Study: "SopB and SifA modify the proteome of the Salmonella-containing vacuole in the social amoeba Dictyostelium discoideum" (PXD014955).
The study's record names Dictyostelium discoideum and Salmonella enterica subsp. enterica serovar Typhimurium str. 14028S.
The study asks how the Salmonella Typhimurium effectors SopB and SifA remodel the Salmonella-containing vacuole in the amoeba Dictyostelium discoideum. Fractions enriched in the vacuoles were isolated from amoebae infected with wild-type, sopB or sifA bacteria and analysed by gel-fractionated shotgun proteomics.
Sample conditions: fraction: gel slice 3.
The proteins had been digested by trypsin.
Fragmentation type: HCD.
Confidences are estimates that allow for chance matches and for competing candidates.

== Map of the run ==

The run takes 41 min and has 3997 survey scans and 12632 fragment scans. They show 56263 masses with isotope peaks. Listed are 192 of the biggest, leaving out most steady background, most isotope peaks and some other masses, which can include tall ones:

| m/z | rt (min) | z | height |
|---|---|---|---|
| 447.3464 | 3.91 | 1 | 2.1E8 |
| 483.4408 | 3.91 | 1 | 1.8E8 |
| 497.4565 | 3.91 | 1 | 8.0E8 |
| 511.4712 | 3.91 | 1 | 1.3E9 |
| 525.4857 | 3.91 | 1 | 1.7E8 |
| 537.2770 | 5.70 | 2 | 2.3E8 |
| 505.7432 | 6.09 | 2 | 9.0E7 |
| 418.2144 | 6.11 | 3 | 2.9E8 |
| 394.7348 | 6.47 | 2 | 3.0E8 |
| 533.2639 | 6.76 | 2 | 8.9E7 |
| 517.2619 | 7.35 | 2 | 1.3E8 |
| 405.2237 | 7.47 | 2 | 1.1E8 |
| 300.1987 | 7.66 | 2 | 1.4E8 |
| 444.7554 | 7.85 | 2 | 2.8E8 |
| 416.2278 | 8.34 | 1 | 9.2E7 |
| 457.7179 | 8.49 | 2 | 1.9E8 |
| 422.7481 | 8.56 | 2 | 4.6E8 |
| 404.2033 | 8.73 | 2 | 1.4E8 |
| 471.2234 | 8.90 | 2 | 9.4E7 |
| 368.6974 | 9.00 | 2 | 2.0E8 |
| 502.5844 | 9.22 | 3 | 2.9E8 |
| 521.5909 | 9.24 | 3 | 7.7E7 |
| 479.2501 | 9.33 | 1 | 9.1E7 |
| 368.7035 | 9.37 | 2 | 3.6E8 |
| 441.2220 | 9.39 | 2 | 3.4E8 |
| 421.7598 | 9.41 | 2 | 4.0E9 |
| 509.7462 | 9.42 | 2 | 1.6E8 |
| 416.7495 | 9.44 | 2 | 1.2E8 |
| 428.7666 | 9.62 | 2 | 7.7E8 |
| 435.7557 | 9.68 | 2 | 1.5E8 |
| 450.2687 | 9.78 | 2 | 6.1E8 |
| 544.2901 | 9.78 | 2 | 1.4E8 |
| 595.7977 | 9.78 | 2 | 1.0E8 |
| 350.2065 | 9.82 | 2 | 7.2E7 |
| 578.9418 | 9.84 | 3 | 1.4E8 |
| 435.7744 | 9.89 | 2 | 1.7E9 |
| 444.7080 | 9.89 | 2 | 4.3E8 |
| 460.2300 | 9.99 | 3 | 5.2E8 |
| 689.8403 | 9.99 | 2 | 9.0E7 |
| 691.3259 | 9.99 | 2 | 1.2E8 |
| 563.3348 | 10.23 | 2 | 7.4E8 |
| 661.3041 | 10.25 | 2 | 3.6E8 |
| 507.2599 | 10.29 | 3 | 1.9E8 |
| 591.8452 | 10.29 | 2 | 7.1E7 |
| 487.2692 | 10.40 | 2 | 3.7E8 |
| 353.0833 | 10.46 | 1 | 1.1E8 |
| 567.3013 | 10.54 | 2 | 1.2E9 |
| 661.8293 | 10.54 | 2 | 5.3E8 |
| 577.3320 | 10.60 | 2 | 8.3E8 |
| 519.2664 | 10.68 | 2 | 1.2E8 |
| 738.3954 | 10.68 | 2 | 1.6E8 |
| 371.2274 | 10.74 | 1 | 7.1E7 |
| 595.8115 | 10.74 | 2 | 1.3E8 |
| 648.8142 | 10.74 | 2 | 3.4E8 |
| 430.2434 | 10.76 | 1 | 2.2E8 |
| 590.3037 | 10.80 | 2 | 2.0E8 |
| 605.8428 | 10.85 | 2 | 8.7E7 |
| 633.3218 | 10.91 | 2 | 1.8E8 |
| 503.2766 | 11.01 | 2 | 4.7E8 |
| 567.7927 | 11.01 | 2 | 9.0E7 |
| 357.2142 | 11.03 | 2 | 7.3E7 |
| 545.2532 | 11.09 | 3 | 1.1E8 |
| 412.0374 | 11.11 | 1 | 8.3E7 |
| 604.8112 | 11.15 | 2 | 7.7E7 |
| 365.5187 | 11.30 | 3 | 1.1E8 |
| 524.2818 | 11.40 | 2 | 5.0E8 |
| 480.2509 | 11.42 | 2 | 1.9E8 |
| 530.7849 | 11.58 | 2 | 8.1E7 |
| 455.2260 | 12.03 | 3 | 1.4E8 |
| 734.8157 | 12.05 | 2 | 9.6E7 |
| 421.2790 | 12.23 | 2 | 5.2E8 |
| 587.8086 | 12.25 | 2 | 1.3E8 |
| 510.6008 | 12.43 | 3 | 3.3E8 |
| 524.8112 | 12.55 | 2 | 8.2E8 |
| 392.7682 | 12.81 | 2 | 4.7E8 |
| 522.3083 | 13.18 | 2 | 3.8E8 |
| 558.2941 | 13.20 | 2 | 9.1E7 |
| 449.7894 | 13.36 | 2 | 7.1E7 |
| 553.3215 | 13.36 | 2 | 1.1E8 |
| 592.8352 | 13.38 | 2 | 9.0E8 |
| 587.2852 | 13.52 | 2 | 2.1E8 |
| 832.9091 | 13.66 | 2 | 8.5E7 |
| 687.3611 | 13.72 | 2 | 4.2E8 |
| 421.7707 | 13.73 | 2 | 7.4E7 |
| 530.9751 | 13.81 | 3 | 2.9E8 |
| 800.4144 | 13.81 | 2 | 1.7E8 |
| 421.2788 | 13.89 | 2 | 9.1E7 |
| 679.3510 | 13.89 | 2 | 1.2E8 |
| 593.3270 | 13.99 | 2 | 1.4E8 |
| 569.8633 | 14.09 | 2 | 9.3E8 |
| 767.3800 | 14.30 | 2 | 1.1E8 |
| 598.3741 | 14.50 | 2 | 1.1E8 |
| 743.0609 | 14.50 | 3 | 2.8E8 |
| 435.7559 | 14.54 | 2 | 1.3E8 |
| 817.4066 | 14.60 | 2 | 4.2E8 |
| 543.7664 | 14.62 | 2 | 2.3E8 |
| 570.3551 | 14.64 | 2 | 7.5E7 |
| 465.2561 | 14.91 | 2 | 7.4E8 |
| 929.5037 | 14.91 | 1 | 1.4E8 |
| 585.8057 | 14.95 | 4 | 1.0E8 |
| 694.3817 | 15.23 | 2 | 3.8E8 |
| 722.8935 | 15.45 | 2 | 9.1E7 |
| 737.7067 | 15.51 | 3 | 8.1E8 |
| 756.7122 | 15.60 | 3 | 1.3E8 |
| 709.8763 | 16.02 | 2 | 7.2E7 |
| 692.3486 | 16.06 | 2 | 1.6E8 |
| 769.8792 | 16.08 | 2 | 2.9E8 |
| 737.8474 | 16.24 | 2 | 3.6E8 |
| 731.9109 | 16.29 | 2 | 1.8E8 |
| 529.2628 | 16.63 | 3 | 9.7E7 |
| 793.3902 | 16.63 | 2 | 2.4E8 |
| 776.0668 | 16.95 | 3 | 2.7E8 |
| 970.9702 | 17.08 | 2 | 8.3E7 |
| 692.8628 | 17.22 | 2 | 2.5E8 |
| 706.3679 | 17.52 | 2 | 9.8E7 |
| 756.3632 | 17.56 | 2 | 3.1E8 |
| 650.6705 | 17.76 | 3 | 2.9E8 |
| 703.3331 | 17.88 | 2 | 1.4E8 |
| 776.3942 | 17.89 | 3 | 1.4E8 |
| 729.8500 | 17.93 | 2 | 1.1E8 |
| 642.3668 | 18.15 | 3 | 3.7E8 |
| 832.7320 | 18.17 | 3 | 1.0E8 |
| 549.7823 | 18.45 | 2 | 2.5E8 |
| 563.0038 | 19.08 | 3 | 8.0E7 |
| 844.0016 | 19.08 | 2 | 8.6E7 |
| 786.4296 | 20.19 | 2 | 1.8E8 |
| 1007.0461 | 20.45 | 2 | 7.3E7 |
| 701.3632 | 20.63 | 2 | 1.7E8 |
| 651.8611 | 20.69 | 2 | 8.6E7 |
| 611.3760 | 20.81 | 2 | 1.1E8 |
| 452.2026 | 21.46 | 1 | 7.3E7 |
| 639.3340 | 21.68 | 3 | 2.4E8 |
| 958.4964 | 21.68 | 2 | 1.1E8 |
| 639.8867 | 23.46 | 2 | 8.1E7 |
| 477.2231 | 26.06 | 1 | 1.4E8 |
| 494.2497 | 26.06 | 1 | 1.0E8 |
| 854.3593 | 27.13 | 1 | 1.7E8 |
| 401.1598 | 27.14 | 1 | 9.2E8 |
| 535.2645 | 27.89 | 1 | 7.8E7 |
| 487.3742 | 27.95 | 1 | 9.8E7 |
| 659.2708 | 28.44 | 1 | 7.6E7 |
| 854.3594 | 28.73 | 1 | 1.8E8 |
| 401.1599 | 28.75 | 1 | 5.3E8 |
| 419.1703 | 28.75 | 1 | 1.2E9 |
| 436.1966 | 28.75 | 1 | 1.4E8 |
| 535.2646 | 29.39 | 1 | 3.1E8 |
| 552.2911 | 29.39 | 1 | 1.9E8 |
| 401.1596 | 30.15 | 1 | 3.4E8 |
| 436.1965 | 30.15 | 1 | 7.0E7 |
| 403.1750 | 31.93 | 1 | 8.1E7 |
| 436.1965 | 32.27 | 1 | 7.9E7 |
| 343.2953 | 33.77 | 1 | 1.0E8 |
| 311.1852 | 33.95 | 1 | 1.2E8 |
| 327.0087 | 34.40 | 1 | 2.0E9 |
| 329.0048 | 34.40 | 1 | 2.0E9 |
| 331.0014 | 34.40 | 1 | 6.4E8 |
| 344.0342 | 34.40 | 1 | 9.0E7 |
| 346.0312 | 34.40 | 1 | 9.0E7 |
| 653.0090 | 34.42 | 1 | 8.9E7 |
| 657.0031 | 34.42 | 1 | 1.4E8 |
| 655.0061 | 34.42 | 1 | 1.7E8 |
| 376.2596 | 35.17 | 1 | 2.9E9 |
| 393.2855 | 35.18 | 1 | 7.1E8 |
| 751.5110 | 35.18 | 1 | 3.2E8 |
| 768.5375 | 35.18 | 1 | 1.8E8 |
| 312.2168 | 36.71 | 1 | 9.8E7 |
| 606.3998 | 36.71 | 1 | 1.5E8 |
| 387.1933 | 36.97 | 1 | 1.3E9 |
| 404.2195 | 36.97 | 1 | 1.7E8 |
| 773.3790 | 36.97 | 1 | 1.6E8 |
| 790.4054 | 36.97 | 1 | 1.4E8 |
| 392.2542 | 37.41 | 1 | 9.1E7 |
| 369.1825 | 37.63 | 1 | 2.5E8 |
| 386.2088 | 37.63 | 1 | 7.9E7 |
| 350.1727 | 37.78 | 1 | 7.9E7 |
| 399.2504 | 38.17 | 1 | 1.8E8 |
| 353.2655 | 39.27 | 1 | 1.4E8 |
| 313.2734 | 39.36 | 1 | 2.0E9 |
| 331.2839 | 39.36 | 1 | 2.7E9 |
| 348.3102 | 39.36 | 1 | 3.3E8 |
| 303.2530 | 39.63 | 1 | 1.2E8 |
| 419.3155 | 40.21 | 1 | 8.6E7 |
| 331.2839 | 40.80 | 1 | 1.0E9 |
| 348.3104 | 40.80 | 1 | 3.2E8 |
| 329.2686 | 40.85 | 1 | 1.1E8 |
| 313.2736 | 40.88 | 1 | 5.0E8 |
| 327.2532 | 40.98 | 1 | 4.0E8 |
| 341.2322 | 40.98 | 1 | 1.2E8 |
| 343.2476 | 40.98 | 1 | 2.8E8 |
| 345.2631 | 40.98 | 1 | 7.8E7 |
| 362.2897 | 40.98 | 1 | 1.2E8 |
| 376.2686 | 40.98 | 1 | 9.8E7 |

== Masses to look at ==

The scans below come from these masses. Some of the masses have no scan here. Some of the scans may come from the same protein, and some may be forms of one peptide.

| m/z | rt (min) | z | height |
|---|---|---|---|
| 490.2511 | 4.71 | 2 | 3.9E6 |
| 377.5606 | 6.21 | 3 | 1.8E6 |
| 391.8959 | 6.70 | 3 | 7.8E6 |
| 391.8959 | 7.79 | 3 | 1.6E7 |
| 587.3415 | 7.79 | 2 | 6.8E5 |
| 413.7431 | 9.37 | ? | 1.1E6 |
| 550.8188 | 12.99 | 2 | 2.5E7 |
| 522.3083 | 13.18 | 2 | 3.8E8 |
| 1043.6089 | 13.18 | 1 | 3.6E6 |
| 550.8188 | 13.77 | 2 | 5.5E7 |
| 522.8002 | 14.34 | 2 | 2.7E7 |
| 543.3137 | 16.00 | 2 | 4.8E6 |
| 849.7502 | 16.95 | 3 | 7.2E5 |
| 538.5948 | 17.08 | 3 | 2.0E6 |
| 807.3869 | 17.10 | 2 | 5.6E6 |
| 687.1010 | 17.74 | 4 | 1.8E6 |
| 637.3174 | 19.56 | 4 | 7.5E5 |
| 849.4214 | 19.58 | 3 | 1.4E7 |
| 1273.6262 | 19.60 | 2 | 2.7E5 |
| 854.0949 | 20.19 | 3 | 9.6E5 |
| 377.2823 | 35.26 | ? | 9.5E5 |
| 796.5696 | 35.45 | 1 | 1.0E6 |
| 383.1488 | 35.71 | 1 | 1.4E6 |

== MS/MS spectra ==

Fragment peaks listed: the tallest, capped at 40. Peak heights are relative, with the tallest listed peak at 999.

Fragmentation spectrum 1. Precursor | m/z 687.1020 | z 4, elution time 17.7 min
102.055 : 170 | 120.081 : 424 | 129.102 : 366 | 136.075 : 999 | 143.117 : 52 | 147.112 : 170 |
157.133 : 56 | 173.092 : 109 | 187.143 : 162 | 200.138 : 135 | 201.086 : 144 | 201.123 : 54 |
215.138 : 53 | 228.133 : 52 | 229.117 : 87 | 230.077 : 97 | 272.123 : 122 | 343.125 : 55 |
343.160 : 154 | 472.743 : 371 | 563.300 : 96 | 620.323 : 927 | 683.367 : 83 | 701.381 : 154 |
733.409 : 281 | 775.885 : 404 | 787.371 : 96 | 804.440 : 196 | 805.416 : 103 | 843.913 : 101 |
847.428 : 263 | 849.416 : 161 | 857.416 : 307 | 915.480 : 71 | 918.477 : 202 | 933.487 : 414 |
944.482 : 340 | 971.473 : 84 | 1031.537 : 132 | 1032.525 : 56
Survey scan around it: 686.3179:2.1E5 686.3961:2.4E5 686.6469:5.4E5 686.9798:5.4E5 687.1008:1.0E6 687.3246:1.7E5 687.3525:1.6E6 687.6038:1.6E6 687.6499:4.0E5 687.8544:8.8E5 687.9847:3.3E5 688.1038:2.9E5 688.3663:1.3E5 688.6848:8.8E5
Best hit: AKESATIETTKFENYVEALGSDTIK (0.90)
Source protein: Major vault protein beta (mvpB, P54659)
Labelled peaks: 102.055: immonium E, 120.081: immonium F, 129.102: y1-H2O+, 136.075: immonium Y, 147.112: y1+, 173.092: internal AT, 187.143: internal TI-CO, 200.138: b2+, 201.086: internal EA, 201.123: internal VE-CO, 215.138: internal TI, 229.117: internal VE, 563.300: y5+, 620.323: y6+, 683.367: b7-H2O+, 701.381: b7+, 733.409: y7+, 775.885: b14++, 804.440: y8+, 849.416: y23+++, 857.416: b15++, 915.480: y9-H2O+, 933.487: y9+, 971.473: b17++, 1032.525: b10+

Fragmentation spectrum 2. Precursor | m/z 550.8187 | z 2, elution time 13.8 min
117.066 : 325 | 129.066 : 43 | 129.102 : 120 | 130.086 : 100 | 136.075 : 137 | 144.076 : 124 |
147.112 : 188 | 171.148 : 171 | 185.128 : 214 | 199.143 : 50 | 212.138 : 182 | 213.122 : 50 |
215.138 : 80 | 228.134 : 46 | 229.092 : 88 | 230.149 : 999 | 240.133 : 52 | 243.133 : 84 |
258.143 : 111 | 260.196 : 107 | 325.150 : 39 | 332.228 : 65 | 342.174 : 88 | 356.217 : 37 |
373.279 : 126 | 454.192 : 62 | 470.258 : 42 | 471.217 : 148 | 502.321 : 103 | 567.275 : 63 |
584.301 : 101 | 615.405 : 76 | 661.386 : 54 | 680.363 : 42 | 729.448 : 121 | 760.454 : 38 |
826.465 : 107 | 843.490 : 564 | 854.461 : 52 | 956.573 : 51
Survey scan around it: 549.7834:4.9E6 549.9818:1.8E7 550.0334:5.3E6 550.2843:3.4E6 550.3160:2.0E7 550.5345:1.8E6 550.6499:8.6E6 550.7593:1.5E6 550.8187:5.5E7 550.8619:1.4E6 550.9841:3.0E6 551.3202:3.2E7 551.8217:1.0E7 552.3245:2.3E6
Best hit: [+57.0215]-SLNNLELIK (0.80)
Source protein: Major vault protein beta (mvpB, P54659), if the peptide is right
Labelled peaks: 117.066: a1+, 129.102: y1-H2O+, 130.086: y1-NH3+, 147.112: y1+, 215.138: internal LE-CO, 228.134: internal LN, 229.092: internal NN, 230.149: a2+, 240.133: b2-H2O+, 243.133: internal LE, 258.143: b2+, 260.196: y2+, 342.174: internal LNN, 356.217: internal LEL, 373.279: y3+, 470.258: internal NLEL, 471.217: internal NNLE, 502.321: y4+, 615.405: y5+, 729.448: y6+, 826.465: y7-NH3+, 843.490: y7+, 956.573: y8+

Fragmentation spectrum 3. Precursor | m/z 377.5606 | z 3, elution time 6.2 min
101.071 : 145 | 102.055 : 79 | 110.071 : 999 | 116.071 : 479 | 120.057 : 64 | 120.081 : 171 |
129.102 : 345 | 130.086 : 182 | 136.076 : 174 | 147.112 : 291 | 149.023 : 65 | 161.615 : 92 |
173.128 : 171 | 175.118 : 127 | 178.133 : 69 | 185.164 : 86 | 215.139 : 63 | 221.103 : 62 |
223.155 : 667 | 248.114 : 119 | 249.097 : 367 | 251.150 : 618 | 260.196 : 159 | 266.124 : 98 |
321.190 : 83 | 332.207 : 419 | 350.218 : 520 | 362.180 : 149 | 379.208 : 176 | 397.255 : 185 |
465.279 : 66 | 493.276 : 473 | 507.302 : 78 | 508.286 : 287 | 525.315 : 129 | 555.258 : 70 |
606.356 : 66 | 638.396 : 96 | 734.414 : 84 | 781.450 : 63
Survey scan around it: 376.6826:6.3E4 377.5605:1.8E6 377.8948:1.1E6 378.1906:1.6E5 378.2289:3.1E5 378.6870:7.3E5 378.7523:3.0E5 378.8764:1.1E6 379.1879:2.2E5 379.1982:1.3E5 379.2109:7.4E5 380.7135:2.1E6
Best hit: HIVE[+14.0157]IQHIK (0.90)
Source protein: Major vault protein beta (mvpB, P54659)
Labelled peaks: 101.071: immonium Q, 110.071: immonium H, 129.102: y1-H2O+, 130.086: y1-NH3+, 147.112: y1+, 223.155: a2+, 251.150: b2+, 260.196: y2+, 266.124: internal QH, 332.207: b3-H2O+, 350.218: b3+, 379.208: internal IQH, 397.255: y3+, 465.279: a4+, 493.276: b4+, 507.302: y4-H2O+, 508.286: y4-NH3+, 525.315: y4+, 606.356: b5+, 638.396: y5+, 734.414: b6+, 781.450: y6+

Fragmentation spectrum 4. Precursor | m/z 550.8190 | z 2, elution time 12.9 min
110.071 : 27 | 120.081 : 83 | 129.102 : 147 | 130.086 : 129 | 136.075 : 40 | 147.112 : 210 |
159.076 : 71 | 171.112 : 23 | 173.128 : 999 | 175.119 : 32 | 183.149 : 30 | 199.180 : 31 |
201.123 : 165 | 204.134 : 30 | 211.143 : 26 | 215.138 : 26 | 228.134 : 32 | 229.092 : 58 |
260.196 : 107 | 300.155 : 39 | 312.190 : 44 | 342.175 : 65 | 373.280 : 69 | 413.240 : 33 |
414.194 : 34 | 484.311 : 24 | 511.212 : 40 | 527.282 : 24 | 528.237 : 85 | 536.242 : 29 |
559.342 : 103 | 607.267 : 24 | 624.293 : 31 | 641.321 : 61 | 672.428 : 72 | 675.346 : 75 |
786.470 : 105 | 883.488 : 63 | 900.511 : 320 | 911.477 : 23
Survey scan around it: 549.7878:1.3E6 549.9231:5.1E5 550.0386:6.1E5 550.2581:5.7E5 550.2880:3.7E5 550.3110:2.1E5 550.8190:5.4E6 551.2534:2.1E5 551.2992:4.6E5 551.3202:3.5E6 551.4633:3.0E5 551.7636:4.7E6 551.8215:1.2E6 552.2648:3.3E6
Best hit: SLNNLE[+57.0215]LIK (0.90)
Source protein: Major vault protein beta (mvpB, P54659)
Labelled peaks: 129.102: y1-H2O+, 130.086: y1-NH3+, 147.112: y1+, 173.128: a2+, 201.123: b2+, 228.134: internal LN, 229.092: internal NN, 260.196: y2+, 300.155: internal LE[+57.0215], 342.175: internal LNN, 373.280: y3+, 413.240: internal LE[+57.0215]L, 414.194: internal NLE[+57.0215], 527.282: internal NLE[+57.0215]L, 528.237: internal NNLE[+57.0215], 559.342: y4+, 672.428: y5+, 786.470: y6+, 883.488: y7-NH3+, 900.511: y7+

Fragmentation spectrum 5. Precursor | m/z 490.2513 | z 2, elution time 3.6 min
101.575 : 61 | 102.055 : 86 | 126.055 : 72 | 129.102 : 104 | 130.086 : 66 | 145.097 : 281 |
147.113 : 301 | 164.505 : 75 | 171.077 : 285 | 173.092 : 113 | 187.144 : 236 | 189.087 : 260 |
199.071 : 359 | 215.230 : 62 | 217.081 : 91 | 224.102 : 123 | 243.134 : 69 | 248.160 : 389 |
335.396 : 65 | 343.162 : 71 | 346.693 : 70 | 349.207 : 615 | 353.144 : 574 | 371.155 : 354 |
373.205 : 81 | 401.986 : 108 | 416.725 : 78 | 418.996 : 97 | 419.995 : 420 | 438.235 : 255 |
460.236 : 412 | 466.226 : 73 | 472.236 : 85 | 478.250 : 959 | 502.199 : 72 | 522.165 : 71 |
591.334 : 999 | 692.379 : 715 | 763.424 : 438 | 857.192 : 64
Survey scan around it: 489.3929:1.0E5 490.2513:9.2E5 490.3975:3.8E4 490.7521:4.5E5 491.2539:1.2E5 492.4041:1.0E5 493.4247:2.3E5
Best hit: ESATIETTK (0.99)
Source protein: Major vault protein beta (mvpB, P54659)
Labelled peaks: 102.055: a1+, 129.102: y1-H2O+, 130.086: y1-NH3+, 145.097: internal AT-CO, 147.113: y1+, 173.092: internal AT, 189.087: a2+, 199.071: b2-H2O+, 217.081: b2+, 243.134: internal IE, 248.160: y2+, 346.693: y6++, 349.207: y3+, 371.155: b4-H2O+, 373.205: y7-H2O++, 416.725: y8-H2O++, 460.236: y4-H2O+, 478.250: y4+, 591.334: y5+, 692.379: y6+, 763.424: y7+

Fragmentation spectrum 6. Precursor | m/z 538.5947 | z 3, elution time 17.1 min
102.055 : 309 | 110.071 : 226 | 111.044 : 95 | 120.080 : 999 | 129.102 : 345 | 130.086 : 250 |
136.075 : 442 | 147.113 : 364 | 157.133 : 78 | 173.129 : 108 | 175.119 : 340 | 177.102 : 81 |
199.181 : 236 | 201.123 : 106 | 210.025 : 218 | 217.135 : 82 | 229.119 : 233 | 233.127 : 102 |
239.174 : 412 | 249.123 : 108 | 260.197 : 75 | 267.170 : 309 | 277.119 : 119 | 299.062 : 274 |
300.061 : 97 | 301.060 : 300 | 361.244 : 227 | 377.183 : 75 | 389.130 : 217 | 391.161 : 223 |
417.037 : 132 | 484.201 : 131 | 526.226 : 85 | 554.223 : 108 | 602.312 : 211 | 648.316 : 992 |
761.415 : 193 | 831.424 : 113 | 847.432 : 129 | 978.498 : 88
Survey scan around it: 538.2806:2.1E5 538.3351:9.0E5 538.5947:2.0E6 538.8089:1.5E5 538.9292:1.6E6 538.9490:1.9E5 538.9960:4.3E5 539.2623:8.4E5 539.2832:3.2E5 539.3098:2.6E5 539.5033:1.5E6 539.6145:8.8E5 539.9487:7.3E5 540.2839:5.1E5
Best hit: FENYVEALGS[+27.9949]DTIK (0.85)
Source protein: Major vault protein beta (mvpB, P54659)
Labelled peaks: 102.055: immonium E, 120.080: immonium F, 129.102: y1-H2O+, 130.086: y1-NH3+, 136.075: immonium Y, 147.113: y1+, 201.123: internal VE-CO, 229.119: internal VE, 249.123: a2+, 260.197: y2+, 277.119: b2+, 361.244: y3+, 377.183: internal NYV, 389.130: internal GS[+27.9949]DT, 391.161: b3+, 526.226: a4+, 554.223: b4+, 648.316: y6+, 761.415: y7+

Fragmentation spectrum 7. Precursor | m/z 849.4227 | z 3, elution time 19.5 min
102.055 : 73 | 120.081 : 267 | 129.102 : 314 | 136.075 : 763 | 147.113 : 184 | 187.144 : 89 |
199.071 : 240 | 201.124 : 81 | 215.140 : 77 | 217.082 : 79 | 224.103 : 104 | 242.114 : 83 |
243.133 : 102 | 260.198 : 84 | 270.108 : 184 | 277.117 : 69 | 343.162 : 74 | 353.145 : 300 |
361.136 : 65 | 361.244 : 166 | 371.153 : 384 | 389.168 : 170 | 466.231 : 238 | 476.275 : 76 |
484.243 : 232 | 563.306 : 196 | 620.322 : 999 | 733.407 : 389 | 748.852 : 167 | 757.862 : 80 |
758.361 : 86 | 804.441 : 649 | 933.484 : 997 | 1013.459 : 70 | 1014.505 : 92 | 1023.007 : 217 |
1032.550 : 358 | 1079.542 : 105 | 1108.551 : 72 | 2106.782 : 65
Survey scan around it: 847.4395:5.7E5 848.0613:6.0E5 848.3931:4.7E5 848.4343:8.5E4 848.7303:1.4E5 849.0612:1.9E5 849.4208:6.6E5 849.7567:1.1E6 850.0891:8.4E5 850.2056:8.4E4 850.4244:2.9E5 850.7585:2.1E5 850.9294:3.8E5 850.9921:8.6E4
Against scan 1, this peptide measures about 199.13 Da lighter. The peaks in common include scan 1's y1+, y5+, y6+, y7+, y8+ and y9+. Shifted by that mass, divided by the ion's charge: that scan's b15++ to 757.862 (b13++ here).
Best hit: ESATIETTKFENYVEALGSDTIK (0.99)
Source protein: Major vault protein beta (mvpB, P54659)
Labelled peaks: 102.055: a1+, 120.081: immonium F, 129.102: y1-H2O+, 136.075: immonium Y, 147.113: y1+, 187.144: internal TI-CO, 199.071: b2-H2O+, 215.140: internal TI, 217.082: b2+, 243.133: internal IE, 260.198: y2+, 270.108: b3-H2O+, 277.117: internal FE, 361.136: internal GSDT, 361.244: y3+, 371.153: b4-H2O+, 389.168: b4+, 476.275: y4+, 484.243: b5-H2O+, 563.306: y5+, 620.322: y6+, 733.407: y7+, 748.852: b13-H2O++, 757.862: b13++, 758.361: b13++ iso1, 804.441: y8+, 933.484: y9+, 1014.505: y18-NH3++, 1023.007: y18++, 1032.550: y10+, 1079.542: y19++, 1108.551: b10+

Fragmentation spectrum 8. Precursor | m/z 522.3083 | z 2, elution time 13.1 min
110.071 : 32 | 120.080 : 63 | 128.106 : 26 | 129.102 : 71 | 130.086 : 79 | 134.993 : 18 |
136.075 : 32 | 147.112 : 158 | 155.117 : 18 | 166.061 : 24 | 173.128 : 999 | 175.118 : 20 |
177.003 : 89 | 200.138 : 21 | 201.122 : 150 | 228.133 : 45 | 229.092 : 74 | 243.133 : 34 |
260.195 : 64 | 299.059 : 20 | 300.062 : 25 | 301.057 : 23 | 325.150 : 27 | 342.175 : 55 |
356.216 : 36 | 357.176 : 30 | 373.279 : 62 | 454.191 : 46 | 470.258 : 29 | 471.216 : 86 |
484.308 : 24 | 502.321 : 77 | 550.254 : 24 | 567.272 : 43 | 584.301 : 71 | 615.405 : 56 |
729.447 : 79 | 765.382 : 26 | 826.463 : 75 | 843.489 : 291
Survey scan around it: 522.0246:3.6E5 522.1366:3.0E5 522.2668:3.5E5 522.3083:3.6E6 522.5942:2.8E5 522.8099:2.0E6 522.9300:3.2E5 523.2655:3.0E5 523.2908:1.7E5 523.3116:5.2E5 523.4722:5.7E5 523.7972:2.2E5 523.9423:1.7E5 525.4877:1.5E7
Against scan 4, this peptide measures about 57.02 Da lighter. Shared peaks include that scan's b2+, y1+, y2+ and y3+. Shifted by that mass: that scan's y4+ to 502.321, y5+ to 615.405, y6+ to 729.447, y7+ to 843.489.
Best hit: SLNNLELIK (0.99)
Source protein: Major vault protein beta (mvpB, P54659)
Labelled peaks: 129.102: y1-H2O+, 130.086: y1-NH3+, 147.112: y1+, 173.128: a2+, 200.138: internal LN-CO, 201.122: b2+, 228.133: internal LN, 229.092: internal NN, 243.133: internal LE, 260.195: y2+, 342.175: internal LNN, 356.216: internal LEL, 357.176: internal NLE, 373.279: y3+, 470.258: internal NLEL, 471.216: internal NNLE, 484.308: y4-H2O+, 502.321: y4+, 615.405: y5+, 729.447: y6+, 826.463: y7-NH3+, 843.489: y7+

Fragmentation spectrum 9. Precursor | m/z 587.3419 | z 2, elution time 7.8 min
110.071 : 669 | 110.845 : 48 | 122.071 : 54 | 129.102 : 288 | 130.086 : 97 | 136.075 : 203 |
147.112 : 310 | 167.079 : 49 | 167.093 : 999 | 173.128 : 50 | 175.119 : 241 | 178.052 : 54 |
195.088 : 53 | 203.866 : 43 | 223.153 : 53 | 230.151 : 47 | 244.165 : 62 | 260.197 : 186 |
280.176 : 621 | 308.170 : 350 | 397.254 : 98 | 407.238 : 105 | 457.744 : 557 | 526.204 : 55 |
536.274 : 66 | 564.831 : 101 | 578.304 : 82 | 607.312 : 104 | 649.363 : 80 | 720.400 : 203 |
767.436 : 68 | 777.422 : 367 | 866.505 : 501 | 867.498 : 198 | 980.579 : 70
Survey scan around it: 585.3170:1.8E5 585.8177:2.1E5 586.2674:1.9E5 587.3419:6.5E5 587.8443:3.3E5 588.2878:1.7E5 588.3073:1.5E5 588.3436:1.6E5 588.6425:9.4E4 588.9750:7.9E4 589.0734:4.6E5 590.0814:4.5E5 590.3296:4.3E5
Against scan 3, the neutral mass is about 43.01 Da heavier. The peaks in common include that scan's y1+, y2+ and y3+. Moved by the same mass: scan 3's b5+ to 649.363, b6+ to 777.422.
Best hit: H[+57.0215]IVEIQHIK (0.60); else [+57.0215]-HIVEIQHIK (0.30)
Positional isomers that this scan does not fully resolve.
Source protein: Major vault protein beta (mvpB, P54659)
Labelled peaks (best match): 110.071: immonium H, 129.102: y1-H2O+, 130.086: y1-NH3+, 147.112: y1+, 167.093: a1+, 260.197: y2+, 280.176: a2+, 308.170: b2+, 397.254: y3+, 407.238: b3+, 457.744: b7++, 649.363: b5+, 767.436: y6+, 777.422: b6+, 866.505: y7+

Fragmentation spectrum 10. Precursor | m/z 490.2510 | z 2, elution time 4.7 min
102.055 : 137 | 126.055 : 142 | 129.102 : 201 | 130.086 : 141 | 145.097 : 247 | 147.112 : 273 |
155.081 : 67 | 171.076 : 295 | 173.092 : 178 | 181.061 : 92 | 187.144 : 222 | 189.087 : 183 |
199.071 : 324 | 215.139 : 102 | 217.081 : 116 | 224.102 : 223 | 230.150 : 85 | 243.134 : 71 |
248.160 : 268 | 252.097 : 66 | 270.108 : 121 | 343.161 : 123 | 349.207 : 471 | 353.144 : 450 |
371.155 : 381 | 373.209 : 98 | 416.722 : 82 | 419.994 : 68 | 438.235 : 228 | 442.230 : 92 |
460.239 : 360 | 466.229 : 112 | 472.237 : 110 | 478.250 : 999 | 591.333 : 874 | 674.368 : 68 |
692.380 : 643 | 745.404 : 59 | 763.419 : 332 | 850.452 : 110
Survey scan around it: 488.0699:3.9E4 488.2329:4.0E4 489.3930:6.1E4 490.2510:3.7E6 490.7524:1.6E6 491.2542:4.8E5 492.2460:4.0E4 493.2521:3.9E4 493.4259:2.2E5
Same precursor as scan 5. Shared peaks include scan 5's b2+, y1+, y2+, y3+, y4+, y5+, y6+ and y7+.
Best hit: ESATIETTK (0.99)
Source protein: Major vault protein beta (mvpB, P54659)
Labelled peaks: 102.055: a1+, 129.102: y1-H2O+, 130.086: y1-NH3+, 145.097: internal AT-CO, 147.112: y1+, 155.081: internal AT-H2O, 173.092: internal AT, 187.144: internal TI-CO, 189.087: a2+, 199.071: b2-H2O+, 215.139: internal TI, 217.081: b2+, 230.150: y2-H2O+, 243.134: internal IE, 248.160: y2+, 270.108: b3-H2O+, 349.207: y3+, 371.155: b4-H2O+, 373.209: y7-H2O++, 416.722: y8-H2O++, 460.239: y4-H2O+, 478.250: y4+, 591.333: y5+, 674.368: y6-H2O+, 692.380: y6+, 745.404: y7-H2O+, 763.419: y7+, 850.452: y8+

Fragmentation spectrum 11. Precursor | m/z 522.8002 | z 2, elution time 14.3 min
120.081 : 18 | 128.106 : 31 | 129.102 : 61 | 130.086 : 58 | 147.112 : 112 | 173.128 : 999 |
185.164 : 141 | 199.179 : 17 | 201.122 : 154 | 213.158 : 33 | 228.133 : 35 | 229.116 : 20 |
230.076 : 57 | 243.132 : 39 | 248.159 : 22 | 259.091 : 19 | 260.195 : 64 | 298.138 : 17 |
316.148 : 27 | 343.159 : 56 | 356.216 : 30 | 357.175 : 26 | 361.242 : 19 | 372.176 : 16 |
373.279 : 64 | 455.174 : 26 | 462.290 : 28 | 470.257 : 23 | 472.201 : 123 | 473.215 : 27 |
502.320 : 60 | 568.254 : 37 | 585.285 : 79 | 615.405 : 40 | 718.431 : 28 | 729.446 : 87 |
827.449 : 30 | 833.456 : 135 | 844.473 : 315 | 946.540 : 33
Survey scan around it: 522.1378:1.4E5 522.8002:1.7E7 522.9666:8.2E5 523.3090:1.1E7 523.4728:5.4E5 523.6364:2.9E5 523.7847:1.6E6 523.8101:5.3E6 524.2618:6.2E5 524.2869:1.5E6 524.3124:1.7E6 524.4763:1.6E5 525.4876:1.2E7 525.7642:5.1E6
Relative to scan 8, the neutral mass is about 0.98 Da heavier. Shared peaks include scan 8's b2+, y1+, y2+, y3+, y4+, y5+ and y6+. Moved by the same mass: that scan's y7+ to 844.473.
Best hit: SLN[+0.9840]NLELIK (0.99)
Source protein: Major vault protein beta (mvpB, P54659)
Labelled peaks: 129.102: y1-H2O+, 130.086: y1-NH3+, 147.112: y1+, 173.128: a2+, 201.122: b2+, 228.133: internal NL, 229.116: internal LN[+0.9840], 230.076: internal N[+0.9840]N, 243.132: internal LE, 260.195: y2+, 298.138: b3-H2O+, 316.148: b3+, 343.159: internal LN[+0.9840]N, 356.216: internal LEL, 357.175: internal NLE, 373.279: y3+, 470.257: internal NLEL, 472.201: internal N[+0.9840]NLE, 502.320: y4+, 615.405: y5+, 729.446: y6+, 827.449: y7-NH3+, 844.473: y7+

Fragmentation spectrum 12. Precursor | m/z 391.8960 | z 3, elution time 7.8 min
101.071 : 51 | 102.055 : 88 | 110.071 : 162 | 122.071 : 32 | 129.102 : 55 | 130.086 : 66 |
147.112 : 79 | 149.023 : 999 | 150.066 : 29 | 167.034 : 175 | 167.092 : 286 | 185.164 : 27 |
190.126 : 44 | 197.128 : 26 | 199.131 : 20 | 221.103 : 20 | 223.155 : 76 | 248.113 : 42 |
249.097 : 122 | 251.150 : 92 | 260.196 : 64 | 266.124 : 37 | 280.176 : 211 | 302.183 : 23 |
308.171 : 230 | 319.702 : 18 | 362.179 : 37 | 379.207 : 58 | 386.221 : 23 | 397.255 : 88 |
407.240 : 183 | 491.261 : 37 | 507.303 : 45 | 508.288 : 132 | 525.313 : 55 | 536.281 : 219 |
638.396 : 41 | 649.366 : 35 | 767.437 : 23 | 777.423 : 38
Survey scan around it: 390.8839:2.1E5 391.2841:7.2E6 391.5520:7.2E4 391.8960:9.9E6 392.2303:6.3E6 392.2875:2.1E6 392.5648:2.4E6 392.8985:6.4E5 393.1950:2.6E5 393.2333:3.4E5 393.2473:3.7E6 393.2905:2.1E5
Compared with scan 3, the neutral mass is about 43.01 Da heavier. Shared peaks include that scan's y1+, y2+, y3+, y4+ and y5+. Moved by the same mass: scan 3's b4+ to 536.281, b5+ to 649.366, b6+ to 777.423.
Best hit: [+57.0215]-HIVEIQHIK (0.50); else H[+57.0215]IVEIQHIK (0.20)
Positional isomers that this scan does not fully resolve.
Source protein: Major vault protein beta (mvpB, P54659), if the peptide is right
Labelled peaks (best match): 101.071: immonium Q, 102.055: immonium E, 110.071: immonium H, 129.102: y1-H2O+, 130.086: y1-NH3+, 147.112: y1+, 167.092: a1+, 199.131: y3++, 223.155: internal HI-CO, 251.150: internal HI, 260.196: y2+, 266.124: internal QH, 280.176: a2+, 308.171: b2+, 319.702: y5++, 379.207: internal IQH, 386.221: prec-NH3+++, 397.255: y3+, 407.240: b3+, 507.303: y4-H2O+, 508.288: y4-NH3+, 525.313: y4+, 536.281: b4+, 638.396: y5+, 649.366: b5+, 767.437: y6+, 777.423: b6+

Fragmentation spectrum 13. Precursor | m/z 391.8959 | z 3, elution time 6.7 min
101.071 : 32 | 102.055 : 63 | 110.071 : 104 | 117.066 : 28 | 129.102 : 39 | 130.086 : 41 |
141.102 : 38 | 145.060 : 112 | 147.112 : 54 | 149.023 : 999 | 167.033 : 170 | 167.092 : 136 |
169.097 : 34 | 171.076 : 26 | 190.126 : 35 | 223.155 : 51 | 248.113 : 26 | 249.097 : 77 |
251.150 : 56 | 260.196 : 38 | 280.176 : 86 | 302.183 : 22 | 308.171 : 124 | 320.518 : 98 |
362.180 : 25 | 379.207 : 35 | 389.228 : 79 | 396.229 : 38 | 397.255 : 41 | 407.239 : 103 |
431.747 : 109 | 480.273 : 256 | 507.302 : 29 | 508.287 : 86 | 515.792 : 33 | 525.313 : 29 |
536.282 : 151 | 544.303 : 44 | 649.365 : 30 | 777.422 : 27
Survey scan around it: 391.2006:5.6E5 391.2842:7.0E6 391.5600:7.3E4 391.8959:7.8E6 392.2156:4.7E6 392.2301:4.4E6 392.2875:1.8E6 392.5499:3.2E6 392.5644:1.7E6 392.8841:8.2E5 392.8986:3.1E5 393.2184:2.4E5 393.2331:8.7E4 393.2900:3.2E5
Best hit: H[+57.0215]IVEIQHIK (0.40); else [+57.0215]-HIVEIQHIK (0.30)
Positional isomers that this scan does not fully resolve.
Source protein: Major vault protein beta (mvpB, P54659), if the peptide is right
Labelled peaks (best match): 101.071: immonium Q, 102.055: immonium E, 110.071: immonium H, 129.102: y1-H2O+, 130.086: y1-NH3+, 147.112: y1+, 167.092: a1+, 260.196: y2+, 280.176: a2+, 308.171: b2+, 379.207: internal IQH, 389.228: b3-H2O+, 397.255: y3+, 407.239: b3+, 507.302: y4-H2O+, 508.287: y4-NH3+, 525.313: y4+, 536.282: b4+, 649.365: b5+, 777.422: b6+

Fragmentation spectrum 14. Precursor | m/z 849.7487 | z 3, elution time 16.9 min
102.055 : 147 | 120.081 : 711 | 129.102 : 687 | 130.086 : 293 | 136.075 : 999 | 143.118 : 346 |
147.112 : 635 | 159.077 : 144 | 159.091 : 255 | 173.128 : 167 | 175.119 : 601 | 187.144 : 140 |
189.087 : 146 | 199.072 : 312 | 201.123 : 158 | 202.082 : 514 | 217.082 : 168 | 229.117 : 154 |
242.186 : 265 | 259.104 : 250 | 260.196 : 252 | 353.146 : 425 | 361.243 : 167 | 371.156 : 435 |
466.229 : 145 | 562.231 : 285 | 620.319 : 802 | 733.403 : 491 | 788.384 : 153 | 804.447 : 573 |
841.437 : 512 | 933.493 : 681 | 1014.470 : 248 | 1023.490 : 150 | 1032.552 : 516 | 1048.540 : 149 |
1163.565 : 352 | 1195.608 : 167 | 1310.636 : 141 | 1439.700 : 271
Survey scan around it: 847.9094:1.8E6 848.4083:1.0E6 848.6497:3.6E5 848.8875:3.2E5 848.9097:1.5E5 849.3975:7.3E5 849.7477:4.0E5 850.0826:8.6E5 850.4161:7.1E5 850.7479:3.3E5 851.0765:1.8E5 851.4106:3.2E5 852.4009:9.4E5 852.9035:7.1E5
Against scan 7, the neutral mass is about 0.98 Da heavier. Recurring here: that scan's y1+, y2+, y3+, y6+, y7+, y8+, y9+ and y10+. Moved by the same mass, divided by the ion's charge: that scan's y18++ to 1023.490.
Best hit: ESATIETTKFEN[+0.9840]YVEALGSDTIK (0.98)
Source protein: Major vault protein beta (mvpB, P54659)
Labelled peaks: 102.055: a1+, 120.081: immonium F, 129.102: y1-H2O+, 130.086: y1-NH3+, 136.075: immonium Y, 147.112: y1+, 159.077: internal SA, 189.087: a2+, 199.072: b2-H2O+, 201.123: internal VE-CO, 217.082: b2+, 229.117: internal VE, 242.186: y2-H2O+, 260.196: y2+, 361.243: y3+, 371.156: b4-H2O+, 620.319: y6+, 733.403: y7+, 804.447: y8+, 933.493: y9+, 1023.490: y18++, 1032.552: y10+, 1195.608: y11+, 1310.636: y12+, 1439.700: y13+

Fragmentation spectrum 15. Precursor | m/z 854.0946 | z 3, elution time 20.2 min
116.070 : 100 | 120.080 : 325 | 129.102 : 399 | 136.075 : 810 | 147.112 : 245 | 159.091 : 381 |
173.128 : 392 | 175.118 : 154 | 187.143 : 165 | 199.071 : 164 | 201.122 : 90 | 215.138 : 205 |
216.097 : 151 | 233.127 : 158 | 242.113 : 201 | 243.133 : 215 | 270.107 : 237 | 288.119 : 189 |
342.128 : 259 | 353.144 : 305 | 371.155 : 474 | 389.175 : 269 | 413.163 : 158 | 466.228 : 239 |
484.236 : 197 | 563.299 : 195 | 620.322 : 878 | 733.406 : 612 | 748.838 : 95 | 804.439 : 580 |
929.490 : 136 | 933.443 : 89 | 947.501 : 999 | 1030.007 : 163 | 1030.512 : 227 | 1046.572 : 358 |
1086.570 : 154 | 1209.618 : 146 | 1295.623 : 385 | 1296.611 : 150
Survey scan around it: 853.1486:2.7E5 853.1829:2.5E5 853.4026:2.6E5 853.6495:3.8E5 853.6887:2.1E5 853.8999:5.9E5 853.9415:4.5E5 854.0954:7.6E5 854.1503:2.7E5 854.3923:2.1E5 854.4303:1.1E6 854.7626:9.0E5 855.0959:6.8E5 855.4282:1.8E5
Against scan 7, the neutral mass is about 14.02 Da heavier. Recurring here: scan 7's y1+, y5+, y6+, y7+ and y8+. Shifted by that mass, divided by the ion's charge: that scan's y9+ to 947.501, y10+ to 1046.572, y18++ to 1030.007, y19++ to 1086.570.
Best hit: ESATIETTKFENYVE[+14.0157]ALGSDTIK (0.90)
Source protein: Major vault protein beta (mvpB, P54659)
Labelled peaks: 120.080: immonium F, 129.102: y1-H2O+, 136.075: immonium Y, 147.112: y1+, 187.143: internal TI-CO, 199.071: b2-H2O+, 215.138: internal TI, 243.133: internal IE, 270.107: b3-H2O+, 288.119: b3+, 371.155: b4-H2O+, 484.236: b5-H2O+, 563.299: y5+, 620.322: y6+, 733.406: y7+, 748.838: b13-H2O++, 804.439: y8+, 929.490: y9-H2O+, 947.501: y9+, 1030.007: y18++, 1030.512: y18++ iso1, 1046.572: y10+, 1086.570: y19++, 1209.618: y11+

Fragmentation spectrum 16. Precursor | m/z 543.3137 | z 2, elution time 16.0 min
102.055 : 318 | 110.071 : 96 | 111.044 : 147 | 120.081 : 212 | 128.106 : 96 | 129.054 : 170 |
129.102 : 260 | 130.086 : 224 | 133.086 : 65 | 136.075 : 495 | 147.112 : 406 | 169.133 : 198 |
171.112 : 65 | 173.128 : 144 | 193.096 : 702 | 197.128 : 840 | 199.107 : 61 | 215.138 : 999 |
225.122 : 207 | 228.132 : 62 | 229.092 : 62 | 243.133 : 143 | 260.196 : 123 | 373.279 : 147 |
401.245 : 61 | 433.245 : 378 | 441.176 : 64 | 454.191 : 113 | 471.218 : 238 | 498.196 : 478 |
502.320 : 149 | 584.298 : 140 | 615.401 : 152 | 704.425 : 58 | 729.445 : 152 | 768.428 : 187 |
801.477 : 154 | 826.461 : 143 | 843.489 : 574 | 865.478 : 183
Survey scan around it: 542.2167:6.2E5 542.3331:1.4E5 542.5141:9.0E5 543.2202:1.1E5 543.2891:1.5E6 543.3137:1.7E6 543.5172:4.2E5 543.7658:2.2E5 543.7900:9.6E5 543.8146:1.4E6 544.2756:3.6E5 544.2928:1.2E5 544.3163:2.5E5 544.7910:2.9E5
Against scan 4, this peptide measures about 15.01 Da lighter. Recurring here: scan 4's y1+, y2+ and y3+.
Best hit: [+42.0106]-SLNNLELIK (0.85)
Source protein: Major vault protein beta (mvpB, P54659)
Labelled peaks: 102.055: a1+, 129.102: y1-H2O+, 130.086: y1-NH3+, 147.112: y1+, 215.138: a2+, 225.122: b2-H2O+, 228.132: internal LN, 229.092: internal NN, 243.133: b2+, 260.196: y2+, 373.279: y3+, 454.191: b4-NH3+, 471.218: b4+, 502.320: y4+, 584.298: b5+, 615.401: y5+, 729.445: y6+, 826.461: y7-NH3+, 843.489: y7+

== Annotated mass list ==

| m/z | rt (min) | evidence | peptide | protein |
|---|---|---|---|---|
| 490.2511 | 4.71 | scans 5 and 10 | ESATIETTK | mvpB |
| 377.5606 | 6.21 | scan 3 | HIVE[+14.0157]IQHIK | mvpB |
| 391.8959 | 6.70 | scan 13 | H[+57.0215]IVEIQHIK (only a guess) | mvpB, if the peptide is right |
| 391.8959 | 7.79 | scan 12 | [+57.0215]-HIVEIQHIK (uncertain) | mvpB, if the peptide is right |
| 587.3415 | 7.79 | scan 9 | H[+57.0215]IVEIQHIK (site uncertain) | mvpB |
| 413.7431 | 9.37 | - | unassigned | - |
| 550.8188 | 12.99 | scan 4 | SLNNLE[+57.0215]LIK | mvpB |
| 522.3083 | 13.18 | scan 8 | SLNNLELIK | mvpB |
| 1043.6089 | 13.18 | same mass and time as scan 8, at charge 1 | SLNNLELIK | mvpB |
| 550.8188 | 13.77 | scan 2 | [+57.0215]-SLNNLELIK (uncertain) | mvpB, if the peptide is right |
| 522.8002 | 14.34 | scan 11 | SLN[+0.9840]NLELIK | mvpB |
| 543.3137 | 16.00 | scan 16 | [+42.0106]-SLNNLELIK | mvpB |
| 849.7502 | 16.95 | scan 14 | ESATIETTKFEN[+0.9840]YVEALGSDTIK | mvpB |
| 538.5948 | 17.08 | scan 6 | FENYVEALGS[+27.9949]DTIK | mvpB |
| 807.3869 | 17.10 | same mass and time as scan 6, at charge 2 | FENYVEALGS[+27.9949]DTIK | mvpB |
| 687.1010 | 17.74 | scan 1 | AKESATIETTKFENYVEALGSDTIK | mvpB |
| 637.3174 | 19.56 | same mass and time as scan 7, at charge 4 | ESATIETTKFENYVEALGSDTIK | mvpB |
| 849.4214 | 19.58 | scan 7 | ESATIETTKFENYVEALGSDTIK | mvpB |
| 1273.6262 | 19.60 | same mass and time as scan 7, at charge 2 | ESATIETTKFENYVEALGSDTIK | mvpB |
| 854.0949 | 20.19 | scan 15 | ESATIETTKFENYVE[+14.0157]ALGSDTIK | mvpB |
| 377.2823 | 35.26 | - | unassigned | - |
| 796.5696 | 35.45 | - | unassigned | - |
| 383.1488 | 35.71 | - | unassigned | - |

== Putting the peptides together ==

- Scans 1, 3, 4, 5, 6, 7, 8, 9, 10, 11, 14, 15 and 16: 6 peptides of Major vault protein beta (mvpB, P54659). These scans cover residues 752-794 of its 846 residues. Scans 2, 12 and 13 may belong here too.